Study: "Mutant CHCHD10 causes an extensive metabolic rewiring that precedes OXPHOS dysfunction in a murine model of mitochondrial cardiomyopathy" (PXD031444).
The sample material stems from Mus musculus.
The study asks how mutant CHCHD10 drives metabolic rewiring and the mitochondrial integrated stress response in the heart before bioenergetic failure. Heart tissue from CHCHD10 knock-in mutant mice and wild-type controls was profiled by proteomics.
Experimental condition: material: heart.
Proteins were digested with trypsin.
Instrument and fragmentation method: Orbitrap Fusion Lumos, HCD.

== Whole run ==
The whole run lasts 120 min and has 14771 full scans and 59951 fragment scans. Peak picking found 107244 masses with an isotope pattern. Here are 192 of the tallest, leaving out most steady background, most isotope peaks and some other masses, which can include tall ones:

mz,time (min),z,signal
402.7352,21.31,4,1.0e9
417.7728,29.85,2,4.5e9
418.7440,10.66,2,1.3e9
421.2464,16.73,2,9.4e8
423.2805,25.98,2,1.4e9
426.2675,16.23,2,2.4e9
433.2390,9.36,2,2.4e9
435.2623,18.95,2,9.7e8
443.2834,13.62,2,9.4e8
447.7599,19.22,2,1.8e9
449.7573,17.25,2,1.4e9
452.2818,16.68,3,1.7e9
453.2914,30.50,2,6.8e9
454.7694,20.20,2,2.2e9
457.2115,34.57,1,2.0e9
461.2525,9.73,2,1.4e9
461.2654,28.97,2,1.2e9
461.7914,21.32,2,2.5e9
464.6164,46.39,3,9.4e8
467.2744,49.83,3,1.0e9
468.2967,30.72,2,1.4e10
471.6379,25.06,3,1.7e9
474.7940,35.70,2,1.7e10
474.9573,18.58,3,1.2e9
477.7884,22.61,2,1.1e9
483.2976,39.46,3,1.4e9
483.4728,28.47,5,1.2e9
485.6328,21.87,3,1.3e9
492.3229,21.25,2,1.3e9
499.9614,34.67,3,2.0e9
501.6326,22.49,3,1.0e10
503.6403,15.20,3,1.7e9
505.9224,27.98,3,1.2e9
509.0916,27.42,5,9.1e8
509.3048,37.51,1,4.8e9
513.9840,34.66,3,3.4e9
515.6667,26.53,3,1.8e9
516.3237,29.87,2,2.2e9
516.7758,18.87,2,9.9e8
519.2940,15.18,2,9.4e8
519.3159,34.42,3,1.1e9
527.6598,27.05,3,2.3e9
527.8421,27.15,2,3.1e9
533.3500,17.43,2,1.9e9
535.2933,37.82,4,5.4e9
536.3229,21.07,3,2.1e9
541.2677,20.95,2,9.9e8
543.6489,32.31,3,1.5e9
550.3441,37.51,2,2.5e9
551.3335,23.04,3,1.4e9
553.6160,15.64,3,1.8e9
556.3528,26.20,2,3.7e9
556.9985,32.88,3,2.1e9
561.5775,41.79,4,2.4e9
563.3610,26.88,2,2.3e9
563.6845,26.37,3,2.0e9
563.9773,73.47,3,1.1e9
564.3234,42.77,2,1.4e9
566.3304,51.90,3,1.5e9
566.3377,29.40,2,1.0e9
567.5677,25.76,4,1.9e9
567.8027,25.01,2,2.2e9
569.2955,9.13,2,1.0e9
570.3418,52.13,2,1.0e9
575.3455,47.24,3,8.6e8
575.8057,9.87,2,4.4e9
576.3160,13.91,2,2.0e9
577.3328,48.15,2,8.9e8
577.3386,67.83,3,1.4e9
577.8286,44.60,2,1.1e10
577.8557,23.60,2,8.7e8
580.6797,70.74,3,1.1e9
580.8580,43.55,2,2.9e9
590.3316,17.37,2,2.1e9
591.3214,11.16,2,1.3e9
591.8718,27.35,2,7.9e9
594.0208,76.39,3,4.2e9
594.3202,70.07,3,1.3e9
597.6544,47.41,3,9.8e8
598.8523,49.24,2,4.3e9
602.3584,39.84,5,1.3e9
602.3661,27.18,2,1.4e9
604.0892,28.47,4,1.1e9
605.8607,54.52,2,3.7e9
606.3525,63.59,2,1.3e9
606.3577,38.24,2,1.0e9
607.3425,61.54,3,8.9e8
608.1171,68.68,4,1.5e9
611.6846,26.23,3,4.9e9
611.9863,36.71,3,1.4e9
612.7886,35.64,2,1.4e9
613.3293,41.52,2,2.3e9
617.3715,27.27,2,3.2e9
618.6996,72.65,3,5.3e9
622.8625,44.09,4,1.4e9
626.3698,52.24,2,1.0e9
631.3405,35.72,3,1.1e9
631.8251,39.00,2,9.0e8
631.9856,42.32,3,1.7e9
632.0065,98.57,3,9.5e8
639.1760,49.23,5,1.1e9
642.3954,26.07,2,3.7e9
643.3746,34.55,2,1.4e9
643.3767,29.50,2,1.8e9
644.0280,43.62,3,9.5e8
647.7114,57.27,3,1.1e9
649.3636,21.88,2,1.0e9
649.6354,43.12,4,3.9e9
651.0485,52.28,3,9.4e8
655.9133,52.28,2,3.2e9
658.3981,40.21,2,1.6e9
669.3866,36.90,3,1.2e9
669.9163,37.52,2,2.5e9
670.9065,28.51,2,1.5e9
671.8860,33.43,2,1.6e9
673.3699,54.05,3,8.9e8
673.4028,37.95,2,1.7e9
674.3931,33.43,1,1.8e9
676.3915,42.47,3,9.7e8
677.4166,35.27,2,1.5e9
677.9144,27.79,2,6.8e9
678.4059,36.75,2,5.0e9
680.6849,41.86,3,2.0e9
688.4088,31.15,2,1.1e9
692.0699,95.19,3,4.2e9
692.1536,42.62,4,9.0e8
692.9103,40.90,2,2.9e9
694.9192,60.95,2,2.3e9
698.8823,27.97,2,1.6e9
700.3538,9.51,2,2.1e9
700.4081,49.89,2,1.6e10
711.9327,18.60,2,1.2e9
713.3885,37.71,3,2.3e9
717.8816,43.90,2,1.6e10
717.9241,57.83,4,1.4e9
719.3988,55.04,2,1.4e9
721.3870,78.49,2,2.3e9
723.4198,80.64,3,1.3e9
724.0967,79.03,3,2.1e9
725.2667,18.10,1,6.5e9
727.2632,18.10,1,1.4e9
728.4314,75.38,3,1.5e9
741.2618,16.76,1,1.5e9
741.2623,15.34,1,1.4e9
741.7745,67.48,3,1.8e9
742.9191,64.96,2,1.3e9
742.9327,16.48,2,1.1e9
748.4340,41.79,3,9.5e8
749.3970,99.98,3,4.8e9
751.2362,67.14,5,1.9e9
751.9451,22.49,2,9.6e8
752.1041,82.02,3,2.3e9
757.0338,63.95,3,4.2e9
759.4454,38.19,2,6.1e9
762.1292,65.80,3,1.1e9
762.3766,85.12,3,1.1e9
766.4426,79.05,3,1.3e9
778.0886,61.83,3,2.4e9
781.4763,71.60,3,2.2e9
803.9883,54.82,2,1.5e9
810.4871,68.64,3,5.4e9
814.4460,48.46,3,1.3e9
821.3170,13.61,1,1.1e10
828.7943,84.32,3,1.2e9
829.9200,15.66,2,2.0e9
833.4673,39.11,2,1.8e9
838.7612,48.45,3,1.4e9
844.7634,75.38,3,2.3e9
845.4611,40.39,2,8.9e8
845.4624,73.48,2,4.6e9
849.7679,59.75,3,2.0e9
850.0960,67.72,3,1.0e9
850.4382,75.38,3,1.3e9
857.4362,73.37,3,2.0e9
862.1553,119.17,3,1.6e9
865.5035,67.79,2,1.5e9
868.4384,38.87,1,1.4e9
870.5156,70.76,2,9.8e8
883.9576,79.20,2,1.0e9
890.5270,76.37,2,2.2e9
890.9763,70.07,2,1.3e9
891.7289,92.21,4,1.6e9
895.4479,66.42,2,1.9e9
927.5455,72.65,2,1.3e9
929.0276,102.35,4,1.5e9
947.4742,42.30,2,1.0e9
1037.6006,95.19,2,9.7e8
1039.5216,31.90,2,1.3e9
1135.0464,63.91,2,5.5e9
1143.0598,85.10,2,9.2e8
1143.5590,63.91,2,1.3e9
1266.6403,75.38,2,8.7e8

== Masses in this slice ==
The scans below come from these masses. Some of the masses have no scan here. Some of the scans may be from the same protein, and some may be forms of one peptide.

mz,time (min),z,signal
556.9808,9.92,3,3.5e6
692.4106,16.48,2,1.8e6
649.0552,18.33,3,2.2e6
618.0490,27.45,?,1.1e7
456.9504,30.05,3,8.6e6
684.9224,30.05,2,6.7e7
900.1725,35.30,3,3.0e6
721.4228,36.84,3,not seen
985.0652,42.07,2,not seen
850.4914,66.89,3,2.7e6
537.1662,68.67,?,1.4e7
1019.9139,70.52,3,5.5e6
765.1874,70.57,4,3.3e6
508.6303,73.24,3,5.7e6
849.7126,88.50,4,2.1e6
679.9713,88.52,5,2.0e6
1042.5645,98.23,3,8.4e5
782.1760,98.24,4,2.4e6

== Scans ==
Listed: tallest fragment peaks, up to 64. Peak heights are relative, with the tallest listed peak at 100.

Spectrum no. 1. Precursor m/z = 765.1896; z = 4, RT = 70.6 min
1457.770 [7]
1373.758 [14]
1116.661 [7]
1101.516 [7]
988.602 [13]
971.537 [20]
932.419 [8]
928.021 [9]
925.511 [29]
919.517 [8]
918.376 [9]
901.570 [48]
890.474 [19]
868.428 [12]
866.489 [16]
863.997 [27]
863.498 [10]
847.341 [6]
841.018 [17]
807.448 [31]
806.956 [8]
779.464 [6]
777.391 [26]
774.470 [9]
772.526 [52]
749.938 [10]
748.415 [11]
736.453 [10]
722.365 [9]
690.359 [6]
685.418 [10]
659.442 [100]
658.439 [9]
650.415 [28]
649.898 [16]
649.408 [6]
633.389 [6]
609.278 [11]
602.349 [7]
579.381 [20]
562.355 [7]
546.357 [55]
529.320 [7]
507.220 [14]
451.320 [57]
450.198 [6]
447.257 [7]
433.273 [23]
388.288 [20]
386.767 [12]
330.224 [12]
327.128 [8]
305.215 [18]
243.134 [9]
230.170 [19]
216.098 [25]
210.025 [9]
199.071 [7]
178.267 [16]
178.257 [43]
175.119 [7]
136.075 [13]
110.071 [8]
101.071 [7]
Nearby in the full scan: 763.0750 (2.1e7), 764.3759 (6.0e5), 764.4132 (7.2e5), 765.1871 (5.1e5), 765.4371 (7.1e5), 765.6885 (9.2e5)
Sequence: (tmtpro)-QLLLESQSQLDEAK(tmtpro)SEAQK(tmtpro) (secure)
Peak assignments: Imm-Q = 101.071, internal SQ = 216.098, internal LE = 243.134, whole tag = 305.215, b1 = 433.273, y1 = 451.320, b2 = 546.357, y2-NH3 = 562.355, y2 = 579.381, y3-NH3 = 633.389, y6++ = 649.898, y3 = 650.415, b3 = 659.442, y7++ = 685.418, internal DEAK(tmtpro) = 748.415, y8++ = 749.938, b4 = 772.526, y4 = 779.464, y9++ = 807.448, y10++ = 863.997, y5 = 866.489, b5 = 901.570, y11-NH3++ = 919.517, y11++ = 928.021, y12++ = 971.537, b6 = 988.602, b7 = 1116.661

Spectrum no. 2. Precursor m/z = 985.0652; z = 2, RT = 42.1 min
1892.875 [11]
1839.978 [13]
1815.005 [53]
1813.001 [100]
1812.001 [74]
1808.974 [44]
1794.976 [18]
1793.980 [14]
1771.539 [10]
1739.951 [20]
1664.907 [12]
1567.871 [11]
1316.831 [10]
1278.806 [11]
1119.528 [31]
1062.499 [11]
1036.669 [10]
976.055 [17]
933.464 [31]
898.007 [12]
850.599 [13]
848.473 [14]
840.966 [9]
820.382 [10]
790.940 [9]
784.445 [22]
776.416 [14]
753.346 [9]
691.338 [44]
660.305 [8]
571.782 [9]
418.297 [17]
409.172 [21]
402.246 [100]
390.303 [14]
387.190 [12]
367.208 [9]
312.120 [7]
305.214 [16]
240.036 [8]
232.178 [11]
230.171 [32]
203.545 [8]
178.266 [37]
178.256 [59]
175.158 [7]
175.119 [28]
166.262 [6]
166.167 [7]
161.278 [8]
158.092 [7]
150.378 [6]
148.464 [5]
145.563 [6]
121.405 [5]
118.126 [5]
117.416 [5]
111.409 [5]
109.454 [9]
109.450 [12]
Sequence: (tmtpro)-LK(tmtpro)GELESSDQVR (secure)
Peak assignments: y1-NH3 = 158.092, y1 = 175.119, whole tag = 305.214, a1 = 390.303, y3 = 402.246, b1 = 418.297, y6 = 691.338, y11++ = 776.416, b9++ = 784.445, y7 = 820.382, b10++ = 848.473, b2 = 850.599, b11++ = 898.007, y8 = 933.464, p-H2O++ = 976.055, b4 = 1036.669, y9 = 1062.499, y10 = 1119.528, b9 = 1567.871

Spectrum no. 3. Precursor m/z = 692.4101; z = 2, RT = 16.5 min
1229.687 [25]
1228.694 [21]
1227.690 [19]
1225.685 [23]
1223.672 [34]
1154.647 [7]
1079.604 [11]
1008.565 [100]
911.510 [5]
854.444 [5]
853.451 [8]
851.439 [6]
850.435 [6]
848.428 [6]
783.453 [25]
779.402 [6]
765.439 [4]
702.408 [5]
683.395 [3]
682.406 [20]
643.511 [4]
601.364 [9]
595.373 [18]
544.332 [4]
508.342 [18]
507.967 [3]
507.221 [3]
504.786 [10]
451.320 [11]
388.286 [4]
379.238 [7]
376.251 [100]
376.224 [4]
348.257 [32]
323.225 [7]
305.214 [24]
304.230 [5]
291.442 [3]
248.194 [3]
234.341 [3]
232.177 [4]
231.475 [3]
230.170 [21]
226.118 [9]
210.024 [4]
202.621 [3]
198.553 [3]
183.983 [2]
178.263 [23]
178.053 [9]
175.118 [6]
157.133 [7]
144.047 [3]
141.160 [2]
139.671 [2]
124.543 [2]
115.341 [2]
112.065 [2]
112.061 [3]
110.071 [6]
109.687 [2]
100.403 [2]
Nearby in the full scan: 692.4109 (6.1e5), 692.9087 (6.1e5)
Sequence: (tmtpro)-APQTSSGK(tmtpro) (secure)
Peak assignments: internal PQ = 226.118, whole tag = 305.214, a1 = 348.257, b1 = 376.251, y1 = 451.320, y7++ = 504.786, y2 = 508.342, y3 = 595.373, b3 = 601.364, y4 = 682.406, b4 = 702.408, y5-H2O = 765.439, y5 = 783.453, y6 = 911.510, y7 = 1008.565

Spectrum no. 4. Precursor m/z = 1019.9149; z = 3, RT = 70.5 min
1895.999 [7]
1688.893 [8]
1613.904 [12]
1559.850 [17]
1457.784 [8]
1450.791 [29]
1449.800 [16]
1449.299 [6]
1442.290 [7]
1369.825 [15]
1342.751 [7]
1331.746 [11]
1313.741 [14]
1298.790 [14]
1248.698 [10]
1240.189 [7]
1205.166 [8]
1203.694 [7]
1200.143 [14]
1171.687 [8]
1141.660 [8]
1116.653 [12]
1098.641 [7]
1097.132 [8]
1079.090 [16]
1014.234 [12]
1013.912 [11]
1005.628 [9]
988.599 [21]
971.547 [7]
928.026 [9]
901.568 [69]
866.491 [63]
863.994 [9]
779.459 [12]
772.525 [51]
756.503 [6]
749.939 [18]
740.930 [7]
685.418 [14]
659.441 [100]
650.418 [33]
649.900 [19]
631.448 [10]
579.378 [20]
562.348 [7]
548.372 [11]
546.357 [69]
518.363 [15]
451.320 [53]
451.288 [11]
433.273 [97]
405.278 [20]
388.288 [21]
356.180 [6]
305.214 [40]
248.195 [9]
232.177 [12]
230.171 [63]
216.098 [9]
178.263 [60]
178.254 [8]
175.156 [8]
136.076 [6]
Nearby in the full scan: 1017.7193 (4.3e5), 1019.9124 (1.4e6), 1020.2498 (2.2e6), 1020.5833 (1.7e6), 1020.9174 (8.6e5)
Same neutral mass as scan 1, at another charge and at about the same time. Shared peaks include that scan's y4, y5, y6++, y7++, y8++, y10++, y11++ and y12++.
Sequence: (tmtpro)-QLLLESQSQLDEAK(tmtpro)SEAQK(tmtpro) (secure)
Peak assignments: internal SQ = 216.098, whole tag = 305.214, a1 = 405.278, b1 = 433.273, y1 = 451.320, a2 = 518.363, b2 = 546.357, y2-NH3 = 562.348, y2 = 579.378, a3 = 631.448, y6++ = 649.900, y3 = 650.418, b3 = 659.441, y7++ = 685.418, y8-H2O++ = 740.930, y8++ = 749.939, b4 = 772.525, y4 = 779.459, y10++ = 863.994, y5 = 866.491, b5 = 901.568, y11++ = 928.026, y12++ = 971.547, b6 = 988.599, p-H2O+++ = 1013.912, p-NH3+++ = 1014.234, y14++ = 1079.090, b7-H2O = 1098.641, b7 = 1116.653, y16++ = 1200.143, b8 = 1203.694, b17++ = 1240.189, y6 = 1298.790, b9-H2O = 1313.741, b9 = 1331.746, y7 = 1369.825, b11 = 1559.850, y9 = 1613.904, b12 = 1688.893

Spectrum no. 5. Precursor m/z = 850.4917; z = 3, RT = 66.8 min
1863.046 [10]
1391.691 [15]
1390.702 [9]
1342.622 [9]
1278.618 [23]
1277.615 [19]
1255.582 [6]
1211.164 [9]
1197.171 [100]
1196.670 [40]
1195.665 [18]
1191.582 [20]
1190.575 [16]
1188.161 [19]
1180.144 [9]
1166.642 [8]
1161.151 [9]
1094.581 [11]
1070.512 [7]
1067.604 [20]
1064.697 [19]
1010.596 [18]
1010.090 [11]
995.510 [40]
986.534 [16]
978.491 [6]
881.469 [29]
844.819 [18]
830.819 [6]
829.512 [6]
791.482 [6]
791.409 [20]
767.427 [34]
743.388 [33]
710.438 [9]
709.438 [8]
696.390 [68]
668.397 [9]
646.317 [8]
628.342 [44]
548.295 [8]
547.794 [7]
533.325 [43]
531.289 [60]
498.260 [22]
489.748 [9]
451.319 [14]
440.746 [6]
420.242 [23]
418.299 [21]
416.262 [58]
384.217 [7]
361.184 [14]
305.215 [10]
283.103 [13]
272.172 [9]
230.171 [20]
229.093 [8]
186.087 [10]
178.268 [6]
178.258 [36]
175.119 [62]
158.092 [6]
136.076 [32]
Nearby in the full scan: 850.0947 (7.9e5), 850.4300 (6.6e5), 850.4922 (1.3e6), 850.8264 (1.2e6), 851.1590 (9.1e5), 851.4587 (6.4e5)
Sequence: (tmtpro)-DIK(tmtpro)VTLVFEHIDQDLR (outside chance) or (tmtpro)-DIK(tmtpro)VTLVFEHIDDQLR (outside chance)
Peak assignments under the best match: y1-NH3 = 158.092, y1 = 175.119, whole tag = 305.215, b1 = 420.242, y4 = 531.289, b2 = 533.325, y5 = 646.317, y12++ = 743.388, p-NH3+++ = 844.819, b12++ = 1010.090, b12++ isotope = 1010.596, b4 = 1064.697
Probably co-isolated: (tmtpro)-DLYANNVLSGGTTM(ox)YPGIADR [z=3] - y3 = 361.184, y6 = 628.342, b3 = 696.390, b4 = 767.427, y7 = 791.409, b5 = 881.469, b6 = 995.510, b7 = 1094.581

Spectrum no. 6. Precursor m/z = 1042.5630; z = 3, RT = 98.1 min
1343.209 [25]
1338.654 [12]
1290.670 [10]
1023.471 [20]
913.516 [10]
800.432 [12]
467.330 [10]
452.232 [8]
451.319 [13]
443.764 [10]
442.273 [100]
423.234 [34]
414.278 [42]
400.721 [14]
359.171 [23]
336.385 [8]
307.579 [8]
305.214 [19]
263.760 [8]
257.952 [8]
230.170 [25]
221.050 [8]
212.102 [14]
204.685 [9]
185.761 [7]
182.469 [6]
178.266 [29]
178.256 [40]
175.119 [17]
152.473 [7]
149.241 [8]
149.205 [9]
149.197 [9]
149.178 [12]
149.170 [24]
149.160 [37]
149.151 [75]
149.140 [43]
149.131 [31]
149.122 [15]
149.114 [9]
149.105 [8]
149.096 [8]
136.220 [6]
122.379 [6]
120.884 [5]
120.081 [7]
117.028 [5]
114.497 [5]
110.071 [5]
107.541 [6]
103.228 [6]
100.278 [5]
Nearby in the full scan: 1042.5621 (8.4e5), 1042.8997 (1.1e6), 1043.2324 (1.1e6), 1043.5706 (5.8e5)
Sequence: (tmtpro)-HPNFLVVEK(tmtpro)DTTINEIEDTFR (probable)
Peak assignments: Imm-H = 110.071, Imm-F = 120.081, y1 = 175.119, whole tag = 305.214, internal PNF = 359.171, b4++ = 400.721, a1 = 414.278, y3 = 423.234, b1 = 442.273, b4 = 800.432, b5 = 913.516, y8 = 1023.471, y11 = 1338.654, b18-H2O++ = 1343.209

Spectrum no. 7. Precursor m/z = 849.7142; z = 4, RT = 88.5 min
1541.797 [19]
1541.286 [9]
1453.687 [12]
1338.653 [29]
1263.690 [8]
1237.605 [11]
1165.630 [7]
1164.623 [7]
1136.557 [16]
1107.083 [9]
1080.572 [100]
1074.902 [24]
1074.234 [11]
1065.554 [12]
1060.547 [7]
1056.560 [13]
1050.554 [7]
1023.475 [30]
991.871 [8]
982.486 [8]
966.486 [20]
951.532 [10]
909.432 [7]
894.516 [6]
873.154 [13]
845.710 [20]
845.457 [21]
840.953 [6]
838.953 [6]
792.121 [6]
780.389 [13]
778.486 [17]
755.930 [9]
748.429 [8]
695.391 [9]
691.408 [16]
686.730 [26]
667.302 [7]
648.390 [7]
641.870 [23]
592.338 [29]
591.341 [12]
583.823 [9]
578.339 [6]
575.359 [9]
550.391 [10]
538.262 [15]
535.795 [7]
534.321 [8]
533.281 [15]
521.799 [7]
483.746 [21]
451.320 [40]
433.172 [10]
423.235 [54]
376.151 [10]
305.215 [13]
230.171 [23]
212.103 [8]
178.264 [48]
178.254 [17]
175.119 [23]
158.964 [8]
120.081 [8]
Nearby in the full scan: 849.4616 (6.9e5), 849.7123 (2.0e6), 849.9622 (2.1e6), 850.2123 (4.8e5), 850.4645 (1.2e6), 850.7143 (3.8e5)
Relative to scan 6, the neutral mass is about 270.16 Da heavier. Recurring here: that scan's y1, y3, y8 and y11. Moved by the same mass, divided by the ion's charge: scan 6's b4++ to 535.795 (b6++ here).
Sequence: (tmtpro)-NRHPNFLVVEK(tmtpro)DTTINEIEDTFR (secure)
Peak assignments: Imm-F = 120.081, y1 = 175.119, internal PN = 212.103, whole tag = 305.215, y3 = 423.235, b6++ = 535.795, y4 = 538.262, b2 = 575.359, b7-NH3++ = 583.823, b7++ = 592.338, b8++ = 641.870, b11+++ = 648.390, y5 = 667.302, b12+++ = 686.730, b9++ = 691.408, b3-NH3 = 695.391, b10++ = 755.930, y6 = 780.389, p-NH3++++ = 845.457, p-NH3++++ isotope = 845.710, y7 = 909.432, b20+++ = 991.871, y8 = 1023.475, y16++ = 1107.083, y9 = 1136.557, y10 = 1237.605, y11 = 1338.653, y12 = 1453.687

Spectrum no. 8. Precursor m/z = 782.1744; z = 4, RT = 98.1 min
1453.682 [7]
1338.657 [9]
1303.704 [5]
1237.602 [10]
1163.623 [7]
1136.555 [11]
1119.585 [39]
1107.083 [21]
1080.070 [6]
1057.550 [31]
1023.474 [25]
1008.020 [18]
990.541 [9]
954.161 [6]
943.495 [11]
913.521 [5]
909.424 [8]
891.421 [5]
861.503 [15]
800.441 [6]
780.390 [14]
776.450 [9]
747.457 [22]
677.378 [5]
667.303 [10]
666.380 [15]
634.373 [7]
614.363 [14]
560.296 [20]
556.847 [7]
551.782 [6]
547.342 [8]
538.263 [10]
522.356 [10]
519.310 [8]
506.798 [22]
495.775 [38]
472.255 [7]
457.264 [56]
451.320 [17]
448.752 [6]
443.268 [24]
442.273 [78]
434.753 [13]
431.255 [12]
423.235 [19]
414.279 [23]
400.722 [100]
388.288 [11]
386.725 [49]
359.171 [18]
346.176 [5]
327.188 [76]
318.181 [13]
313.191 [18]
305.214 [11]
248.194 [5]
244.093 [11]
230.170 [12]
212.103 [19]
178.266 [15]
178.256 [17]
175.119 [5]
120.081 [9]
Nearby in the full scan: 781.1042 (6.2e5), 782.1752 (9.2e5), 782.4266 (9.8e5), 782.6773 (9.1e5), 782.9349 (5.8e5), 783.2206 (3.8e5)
The same neutral mass as scan 6, in a different charge state and at about the same time. Recurring here: that scan's b1, b4, b4++, b5, y1, y3, y8 and y11.
Sequence: (tmtpro)-HPNFLVVEK(tmtpro)DTTINEIEDTFR (secure)
Peak assignments: Imm-F = 120.081, y1 = 175.119, internal PN = 212.103, internal NE = 244.093, whole tag = 305.214, b3-H2O++ = 318.181, b3++ = 327.188, internal PNF = 359.171, b4++ = 400.722, a1 = 414.279, y3 = 423.235, b1 = 442.273, b5-NH3++ = 448.752, b5++ = 457.264, internal PNFL = 472.255, b6++ = 506.798, y4 = 538.263, y5 = 667.303, internal EK(tmtpro)D = 677.378, internal VEK(tmtpro)D = 776.450, y6 = 780.390, b4 = 800.441, y7-H2O = 891.421, y7 = 909.424, b5 = 913.521, y13++ = 943.495, y14++ = 1008.020, y8 = 1023.474, y15++ = 1057.550, y16++ = 1107.083, y9 = 1136.555, y17++ = 1163.623, y10 = 1237.602, y11 = 1338.657, y12 = 1453.682

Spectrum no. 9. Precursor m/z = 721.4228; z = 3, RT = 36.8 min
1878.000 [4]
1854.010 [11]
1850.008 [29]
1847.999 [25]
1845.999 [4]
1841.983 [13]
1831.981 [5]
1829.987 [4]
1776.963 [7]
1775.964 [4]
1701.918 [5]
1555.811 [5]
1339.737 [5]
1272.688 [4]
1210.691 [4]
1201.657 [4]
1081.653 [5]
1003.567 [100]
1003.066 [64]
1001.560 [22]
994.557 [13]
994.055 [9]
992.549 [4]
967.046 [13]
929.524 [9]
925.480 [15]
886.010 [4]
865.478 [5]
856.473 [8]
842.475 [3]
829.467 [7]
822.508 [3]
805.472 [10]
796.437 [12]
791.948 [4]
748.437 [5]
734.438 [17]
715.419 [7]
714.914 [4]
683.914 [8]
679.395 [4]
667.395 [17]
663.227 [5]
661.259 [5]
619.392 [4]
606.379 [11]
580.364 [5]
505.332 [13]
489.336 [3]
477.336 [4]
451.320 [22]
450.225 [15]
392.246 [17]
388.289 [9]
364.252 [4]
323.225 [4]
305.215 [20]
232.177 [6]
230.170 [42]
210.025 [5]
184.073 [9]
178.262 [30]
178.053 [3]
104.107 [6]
Sequence: (tmtpro)-SLTQAK(tmtpro)EESEK(tmtpro) (secure)
Peak assignments: whole tag = 305.215, a1 = 364.252, b1 = 392.246, y1 = 451.320, a2 = 477.336, b2 = 505.332, y2 = 580.364, b3 = 606.379, b6++ = 619.392, y3 = 667.395, y6++ = 679.395, b7++ = 683.914, y7++ = 714.914, p-H2O+++ = 715.419, b4 = 734.438, b8++ = 748.437, b9++ = 791.948, y4 = 796.437, b5 = 805.472, y9++ = 829.467, b10++ = 856.473, y10++ = 886.010, y5 = 925.480

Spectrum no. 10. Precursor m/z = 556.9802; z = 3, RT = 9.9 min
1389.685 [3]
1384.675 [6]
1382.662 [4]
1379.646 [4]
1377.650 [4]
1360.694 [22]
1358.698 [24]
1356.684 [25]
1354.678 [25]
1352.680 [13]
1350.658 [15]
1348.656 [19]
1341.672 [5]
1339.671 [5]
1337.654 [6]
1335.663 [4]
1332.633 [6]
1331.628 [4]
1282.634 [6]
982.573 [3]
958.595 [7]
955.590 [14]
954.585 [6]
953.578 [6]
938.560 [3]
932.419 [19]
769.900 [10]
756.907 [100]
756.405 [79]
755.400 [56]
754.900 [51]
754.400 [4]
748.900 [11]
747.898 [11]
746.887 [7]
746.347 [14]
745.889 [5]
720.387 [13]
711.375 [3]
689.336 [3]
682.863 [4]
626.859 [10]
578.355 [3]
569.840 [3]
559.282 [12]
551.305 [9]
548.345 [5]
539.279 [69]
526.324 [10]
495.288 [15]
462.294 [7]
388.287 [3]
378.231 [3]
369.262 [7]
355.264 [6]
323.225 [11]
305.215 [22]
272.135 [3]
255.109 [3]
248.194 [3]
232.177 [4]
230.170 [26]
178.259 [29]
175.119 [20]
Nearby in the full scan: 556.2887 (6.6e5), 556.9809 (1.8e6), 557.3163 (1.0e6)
Sequence: (tmtpro)-K(tmtpro)GEGASNQNR (probable)
Peak assignments: y1 = 175.119, y2-NH3 = 272.135, whole tag = 305.215, b1++ = 369.262, b3++ = 462.294, b5++ = 526.324, p-NH3+++ = 551.305, b6++ = 569.840, b7++ = 626.859, y6 = 689.336, y7 = 746.347, y9 = 932.419

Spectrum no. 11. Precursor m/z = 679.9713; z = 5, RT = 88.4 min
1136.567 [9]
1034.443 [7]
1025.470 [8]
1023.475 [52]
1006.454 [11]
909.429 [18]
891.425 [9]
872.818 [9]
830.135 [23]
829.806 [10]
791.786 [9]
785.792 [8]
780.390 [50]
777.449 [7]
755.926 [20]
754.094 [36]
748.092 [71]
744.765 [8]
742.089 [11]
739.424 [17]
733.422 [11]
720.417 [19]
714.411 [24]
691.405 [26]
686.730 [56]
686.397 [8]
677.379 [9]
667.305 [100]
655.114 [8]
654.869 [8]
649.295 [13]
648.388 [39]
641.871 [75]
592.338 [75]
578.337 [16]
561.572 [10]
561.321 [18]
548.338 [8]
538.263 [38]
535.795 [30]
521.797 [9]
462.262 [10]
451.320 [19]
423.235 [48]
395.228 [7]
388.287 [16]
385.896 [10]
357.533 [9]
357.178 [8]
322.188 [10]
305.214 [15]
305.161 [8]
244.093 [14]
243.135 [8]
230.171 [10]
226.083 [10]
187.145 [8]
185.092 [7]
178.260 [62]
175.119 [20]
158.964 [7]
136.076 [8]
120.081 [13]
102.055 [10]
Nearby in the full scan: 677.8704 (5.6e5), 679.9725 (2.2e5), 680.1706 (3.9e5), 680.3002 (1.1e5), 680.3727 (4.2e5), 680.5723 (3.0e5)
The same neutral mass as scan 7, in a different charge state and at about the same time. The peaks in common include scan 7's y1, y3, y4, y5, y6, y7, y8 and y9.
Sequence: (tmtpro)-NRHPNFLVVEK(tmtpro)DTTINEIEDTFR (secure)
Peak assignments: Imm-E = 102.055, Imm-F = 120.081, y1 = 175.119, internal NE-H2O = 226.083, internal EI = 243.135, internal NE = 244.093, y2-NH3 = 305.161, whole tag = 305.214, y2 = 322.188, internal INE = 357.178, b6+++ = 357.533, b7+++ = 395.228, y3 = 423.235, b5++ = 462.262, b6++ = 535.795, y4 = 538.263, internal K(tmtpro)D = 548.338, b7++ = 592.338, b8++ = 641.871, b11+++ = 648.388, y5-H2O = 649.295, y5 = 667.305, internal EK(tmtpro)D = 677.379, b12+++ = 686.730, b9++ = 691.405, b13+++ = 720.417, b14+++ = 754.094, b10++ = 755.926, y6 = 780.390, b15+++ = 791.786, b16+++ = 829.806, b16+++ isotope = 830.135, b17+++ = 872.818, y7-H2O = 891.425, y7 = 909.429, y8-NH3 = 1006.454, y8 = 1023.475, y9 = 1136.567

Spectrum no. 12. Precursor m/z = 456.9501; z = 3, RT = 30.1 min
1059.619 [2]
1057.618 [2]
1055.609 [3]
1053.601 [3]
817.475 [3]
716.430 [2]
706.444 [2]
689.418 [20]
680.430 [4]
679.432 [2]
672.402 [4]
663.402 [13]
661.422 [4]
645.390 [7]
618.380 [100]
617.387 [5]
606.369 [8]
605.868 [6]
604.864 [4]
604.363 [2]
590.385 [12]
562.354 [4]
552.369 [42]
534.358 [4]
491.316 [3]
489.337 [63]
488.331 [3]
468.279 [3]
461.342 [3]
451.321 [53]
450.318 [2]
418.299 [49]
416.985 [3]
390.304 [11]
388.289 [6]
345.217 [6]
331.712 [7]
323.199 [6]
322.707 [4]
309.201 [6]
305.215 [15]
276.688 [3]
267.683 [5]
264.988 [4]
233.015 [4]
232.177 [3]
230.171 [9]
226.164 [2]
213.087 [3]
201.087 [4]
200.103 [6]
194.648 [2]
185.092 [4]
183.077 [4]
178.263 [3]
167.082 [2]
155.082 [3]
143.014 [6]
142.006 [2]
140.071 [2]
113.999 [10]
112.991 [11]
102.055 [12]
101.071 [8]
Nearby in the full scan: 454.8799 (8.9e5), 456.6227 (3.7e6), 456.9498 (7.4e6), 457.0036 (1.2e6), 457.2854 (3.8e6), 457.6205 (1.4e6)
Sequence: (tmtpro)-LAEAQTK(tmtpro) (secure)
Peak assignments: Imm-Q = 101.071, Imm-E = 102.055, internal AE-H2O = 183.077, internal AQ = 200.103, internal AE = 201.087, y1++ = 226.164, y2-H2O++ = 267.683, y2++ = 276.688, whole tag = 305.215, y3-H2O++ = 331.712, a1 = 390.304, b1 = 418.299, y1 = 451.321, a2 = 461.342, b2 = 489.337, y2-H2O = 534.358, y2 = 552.369, a3 = 590.385, b3 = 618.380, a4 = 661.422, y3-NH3 = 663.402, y3 = 680.430, b4 = 689.418, b5 = 817.475

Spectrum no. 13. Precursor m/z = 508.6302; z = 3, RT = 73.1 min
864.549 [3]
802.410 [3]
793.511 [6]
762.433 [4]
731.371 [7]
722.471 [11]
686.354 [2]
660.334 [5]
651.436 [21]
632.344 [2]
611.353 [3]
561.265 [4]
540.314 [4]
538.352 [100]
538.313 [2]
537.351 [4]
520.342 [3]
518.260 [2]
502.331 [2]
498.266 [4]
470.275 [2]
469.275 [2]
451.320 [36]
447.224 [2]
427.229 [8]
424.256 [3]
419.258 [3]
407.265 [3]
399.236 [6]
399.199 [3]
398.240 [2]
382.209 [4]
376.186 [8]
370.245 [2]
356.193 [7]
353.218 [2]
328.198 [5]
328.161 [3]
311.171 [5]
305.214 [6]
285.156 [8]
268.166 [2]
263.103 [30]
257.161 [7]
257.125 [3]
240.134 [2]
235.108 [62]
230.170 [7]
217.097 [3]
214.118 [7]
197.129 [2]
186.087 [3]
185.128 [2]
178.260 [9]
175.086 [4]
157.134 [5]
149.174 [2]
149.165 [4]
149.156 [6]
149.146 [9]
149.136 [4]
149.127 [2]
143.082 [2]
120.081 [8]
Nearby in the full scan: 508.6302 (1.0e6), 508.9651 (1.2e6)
Sequence: DFLAGGVAAAISK(tmtpro) (secure)
Peak assignments: Imm-F = 120.081, internal AA = 143.082, internal LA-CO = 157.134, internal LA = 185.128, internal AGG = 186.087, internal GGV = 214.118, a2 = 235.108, b2 = 263.103, internal AGGV = 285.156, whole tag = 305.214, b3 = 376.186, b4 = 447.224, y1 = 451.320, y2-H2O = 520.342, y2 = 538.352, b6 = 561.265, a7 = 632.344, y3 = 651.436, b7 = 660.334, y4 = 722.471, b8 = 731.371, y5 = 793.511, b9 = 802.410, y6 = 864.549

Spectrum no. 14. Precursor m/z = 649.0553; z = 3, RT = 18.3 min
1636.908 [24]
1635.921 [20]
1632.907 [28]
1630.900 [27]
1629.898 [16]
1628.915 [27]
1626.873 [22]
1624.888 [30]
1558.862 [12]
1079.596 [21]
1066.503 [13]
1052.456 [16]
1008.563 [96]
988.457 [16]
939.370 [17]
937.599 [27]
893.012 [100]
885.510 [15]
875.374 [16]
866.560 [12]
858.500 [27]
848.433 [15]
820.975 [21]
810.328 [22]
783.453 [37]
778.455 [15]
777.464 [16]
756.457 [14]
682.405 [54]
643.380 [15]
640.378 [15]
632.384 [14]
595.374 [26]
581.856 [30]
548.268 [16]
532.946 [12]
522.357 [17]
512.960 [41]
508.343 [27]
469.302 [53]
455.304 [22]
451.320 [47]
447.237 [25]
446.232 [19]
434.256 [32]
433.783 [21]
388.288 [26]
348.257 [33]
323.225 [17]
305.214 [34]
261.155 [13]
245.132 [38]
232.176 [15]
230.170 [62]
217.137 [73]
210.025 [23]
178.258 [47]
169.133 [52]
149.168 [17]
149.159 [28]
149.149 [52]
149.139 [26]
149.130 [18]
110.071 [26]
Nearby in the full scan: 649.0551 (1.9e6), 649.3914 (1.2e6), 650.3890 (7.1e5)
Against scan 3, the neutral mass is about 561.34 Da heavier. The peaks in common include that scan's y1, y2, y3, y4, y5 and y7. Moved by the same mass: that scan's b1 to 937.599 (b3 here).
Sequence: (tmtpro)-EK(tmtpro)APQTSSGK(tmtpro) (secure)
Peak assignments: whole tag = 305.214, b2++ = 433.783, b1 = 434.256, y1 = 451.320, b3++ = 469.302, y2 = 508.343, b5++ = 581.856, y3 = 595.374, b6++ = 632.384, p-NH3+++ = 643.380, y4 = 682.405, y9++ = 756.457, y5 = 783.453, b2 = 866.560, b3 = 937.599, y7 = 1008.563, y8 = 1079.596

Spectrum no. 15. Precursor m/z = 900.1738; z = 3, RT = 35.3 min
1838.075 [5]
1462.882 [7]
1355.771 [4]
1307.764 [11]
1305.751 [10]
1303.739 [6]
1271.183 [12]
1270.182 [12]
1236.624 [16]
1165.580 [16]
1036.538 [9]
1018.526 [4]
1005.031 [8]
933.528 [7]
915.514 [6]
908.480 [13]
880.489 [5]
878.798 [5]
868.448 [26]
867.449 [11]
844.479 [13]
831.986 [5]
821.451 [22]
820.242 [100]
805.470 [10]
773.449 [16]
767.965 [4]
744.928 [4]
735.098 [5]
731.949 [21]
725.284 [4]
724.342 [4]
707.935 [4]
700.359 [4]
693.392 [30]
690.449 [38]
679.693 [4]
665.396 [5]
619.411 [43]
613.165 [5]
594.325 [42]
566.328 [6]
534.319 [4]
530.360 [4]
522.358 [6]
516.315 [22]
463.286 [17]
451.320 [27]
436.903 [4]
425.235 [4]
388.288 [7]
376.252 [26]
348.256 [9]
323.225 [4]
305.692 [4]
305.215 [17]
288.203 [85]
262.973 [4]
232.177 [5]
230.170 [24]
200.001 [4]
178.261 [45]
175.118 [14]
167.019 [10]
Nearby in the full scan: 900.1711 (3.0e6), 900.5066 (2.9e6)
Sequence: (tmtpro)-ASMVQSQEAPK(tmtpro)QDAPAK(tmtpro) (secure)
Peak assignments: whole tag = 305.215, a1 = 348.256, b1 = 376.252, y1 = 451.320, b2 = 463.286, y2 = 522.358, internal PK(tmtpro) = 530.360, a3 = 566.328, b3 = 594.325, y3 = 619.411, a4 = 665.396, y4 = 690.449, b4 = 693.392, y8++ = 731.949, internal PK(tmtpro)QD = 773.449, y5 = 805.470, b5 = 821.451, y10++ = 831.986, internal PK(tmtpro)QDA = 844.479, a6 = 880.489, b6 = 908.480, y6-H2O = 915.514, y6 = 933.528, b13++ = 1005.031, b7-H2O = 1018.526, b7 = 1036.538, b8 = 1165.580, b9 = 1236.624, y8 = 1462.882

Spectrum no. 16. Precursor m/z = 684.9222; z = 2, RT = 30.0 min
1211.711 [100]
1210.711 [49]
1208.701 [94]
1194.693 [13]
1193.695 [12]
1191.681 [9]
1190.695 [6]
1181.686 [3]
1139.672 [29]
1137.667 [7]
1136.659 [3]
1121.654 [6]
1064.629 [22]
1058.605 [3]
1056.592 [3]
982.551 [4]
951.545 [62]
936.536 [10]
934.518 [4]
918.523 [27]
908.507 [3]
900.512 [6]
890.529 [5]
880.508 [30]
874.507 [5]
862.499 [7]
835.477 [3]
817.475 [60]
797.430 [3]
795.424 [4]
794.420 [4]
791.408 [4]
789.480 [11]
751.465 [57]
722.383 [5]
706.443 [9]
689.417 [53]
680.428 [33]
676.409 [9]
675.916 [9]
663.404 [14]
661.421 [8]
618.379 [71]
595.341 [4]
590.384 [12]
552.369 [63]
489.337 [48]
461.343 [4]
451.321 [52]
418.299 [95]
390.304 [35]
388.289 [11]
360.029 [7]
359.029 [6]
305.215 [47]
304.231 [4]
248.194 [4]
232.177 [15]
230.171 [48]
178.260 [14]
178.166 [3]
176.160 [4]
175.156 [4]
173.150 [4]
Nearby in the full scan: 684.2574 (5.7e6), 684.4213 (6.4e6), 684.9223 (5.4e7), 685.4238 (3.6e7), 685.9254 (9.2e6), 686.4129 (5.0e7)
The same neutral mass as scan 12, at another charge and at about the same time. Recurring here: scan 12's b1, b2, b3, b4, b5, y1, y2 and y3.
Sequence: (tmtpro)-LAEAQTK(tmtpro) (secure)
Peak assignments: whole tag = 305.215, a1 = 390.304, b1 = 418.299, y1 = 451.321, a2 = 461.343, b2 = 489.337, y2 = 552.369, a3 = 590.384, b3 = 618.379, a4 = 661.421, y3-NH3 = 663.404, p-H2O++ = 675.916, p-NH3++ = 676.409, y3 = 680.428, b4 = 689.417, y4 = 751.465, a5 = 789.480, b5 = 817.475, y5-H2O = 862.499, y5 = 880.508, a6 = 890.529, b6-H2O = 900.512, b6 = 918.523, y6-NH3 = 934.518, y6 = 951.545

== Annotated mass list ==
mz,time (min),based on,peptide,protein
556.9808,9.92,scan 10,(tmtpro)-K(tmtpro)GEGASNQNR,Rrbp1
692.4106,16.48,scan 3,(tmtpro)-APQTSSGK(tmtpro),Rcsd1
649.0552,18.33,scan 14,(tmtpro)-EK(tmtpro)APQTSSGK(tmtpro),Rcsd1
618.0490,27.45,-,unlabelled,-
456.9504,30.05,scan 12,(tmtpro)-LAEAQTK(tmtpro),Rrbp1 (or a close relative)
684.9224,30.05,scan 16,(tmtpro)-LAEAQTK(tmtpro),Rrbp1 (or a close relative)
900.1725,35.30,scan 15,(tmtpro)-ASMVQSQEAPK(tmtpro)QDAPAK(tmtpro),Rrbp1
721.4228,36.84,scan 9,(tmtpro)-SLTQAK(tmtpro)EESEK(tmtpro),Rrbp1
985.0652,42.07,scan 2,(tmtpro)-LK(tmtpro)GELESSDQVR,Rrbp1
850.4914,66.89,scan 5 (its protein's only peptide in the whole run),(tmtpro)-DIK(tmtpro)VTLVFEHIDQDLR (only a guess),"Cdk4, if the peptide is right (rests on one peptide)"
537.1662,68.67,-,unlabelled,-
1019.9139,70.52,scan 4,(tmtpro)-QLLLESQSQLDEAK(tmtpro)SEAQK(tmtpro),Rrbp1
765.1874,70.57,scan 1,(tmtpro)-QLLLESQSQLDEAK(tmtpro)SEAQK(tmtpro),Rrbp1
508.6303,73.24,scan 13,DFLAGGVAAAISK(tmtpro),Slc25a5
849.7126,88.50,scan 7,(tmtpro)-NRHPNFLVVEK(tmtpro)DTTINEIEDTFR,Atp6v1f
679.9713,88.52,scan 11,(tmtpro)-NRHPNFLVVEK(tmtpro)DTTINEIEDTFR,Atp6v1f
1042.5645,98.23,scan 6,(tmtpro)-HPNFLVVEK(tmtpro)DTTINEIEDTFR,Atp6v1f
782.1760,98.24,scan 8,(tmtpro)-HPNFLVVEK(tmtpro)DTTINEIEDTFR,Atp6v1f

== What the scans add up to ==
- Scans 1, 2, 4, 9, 10, 12, 15 and 16: 6 peptides of Ribosome-binding protein 1 (Rrbp1, Q99PL5). These scans cover residues 732-741, 813-829, 1244-1254, 1258-1264, 1383-1394 and 1427-1445 of its 1605 residues. 1 of the peptides could also come from a close relative.
- Scans 3 and 14: 2 peptides of CapZ-interacting protein (Rcsd1, Q3UZA1). These scans cover residues 347-356 of its 412 residues.
- Scans 6, 7, 8 and 11: 2 peptides of V-type proton ATPase subunit F (Atp6v1f, Q9D1K2). These scans cover residues 31-53 of its 119 residues.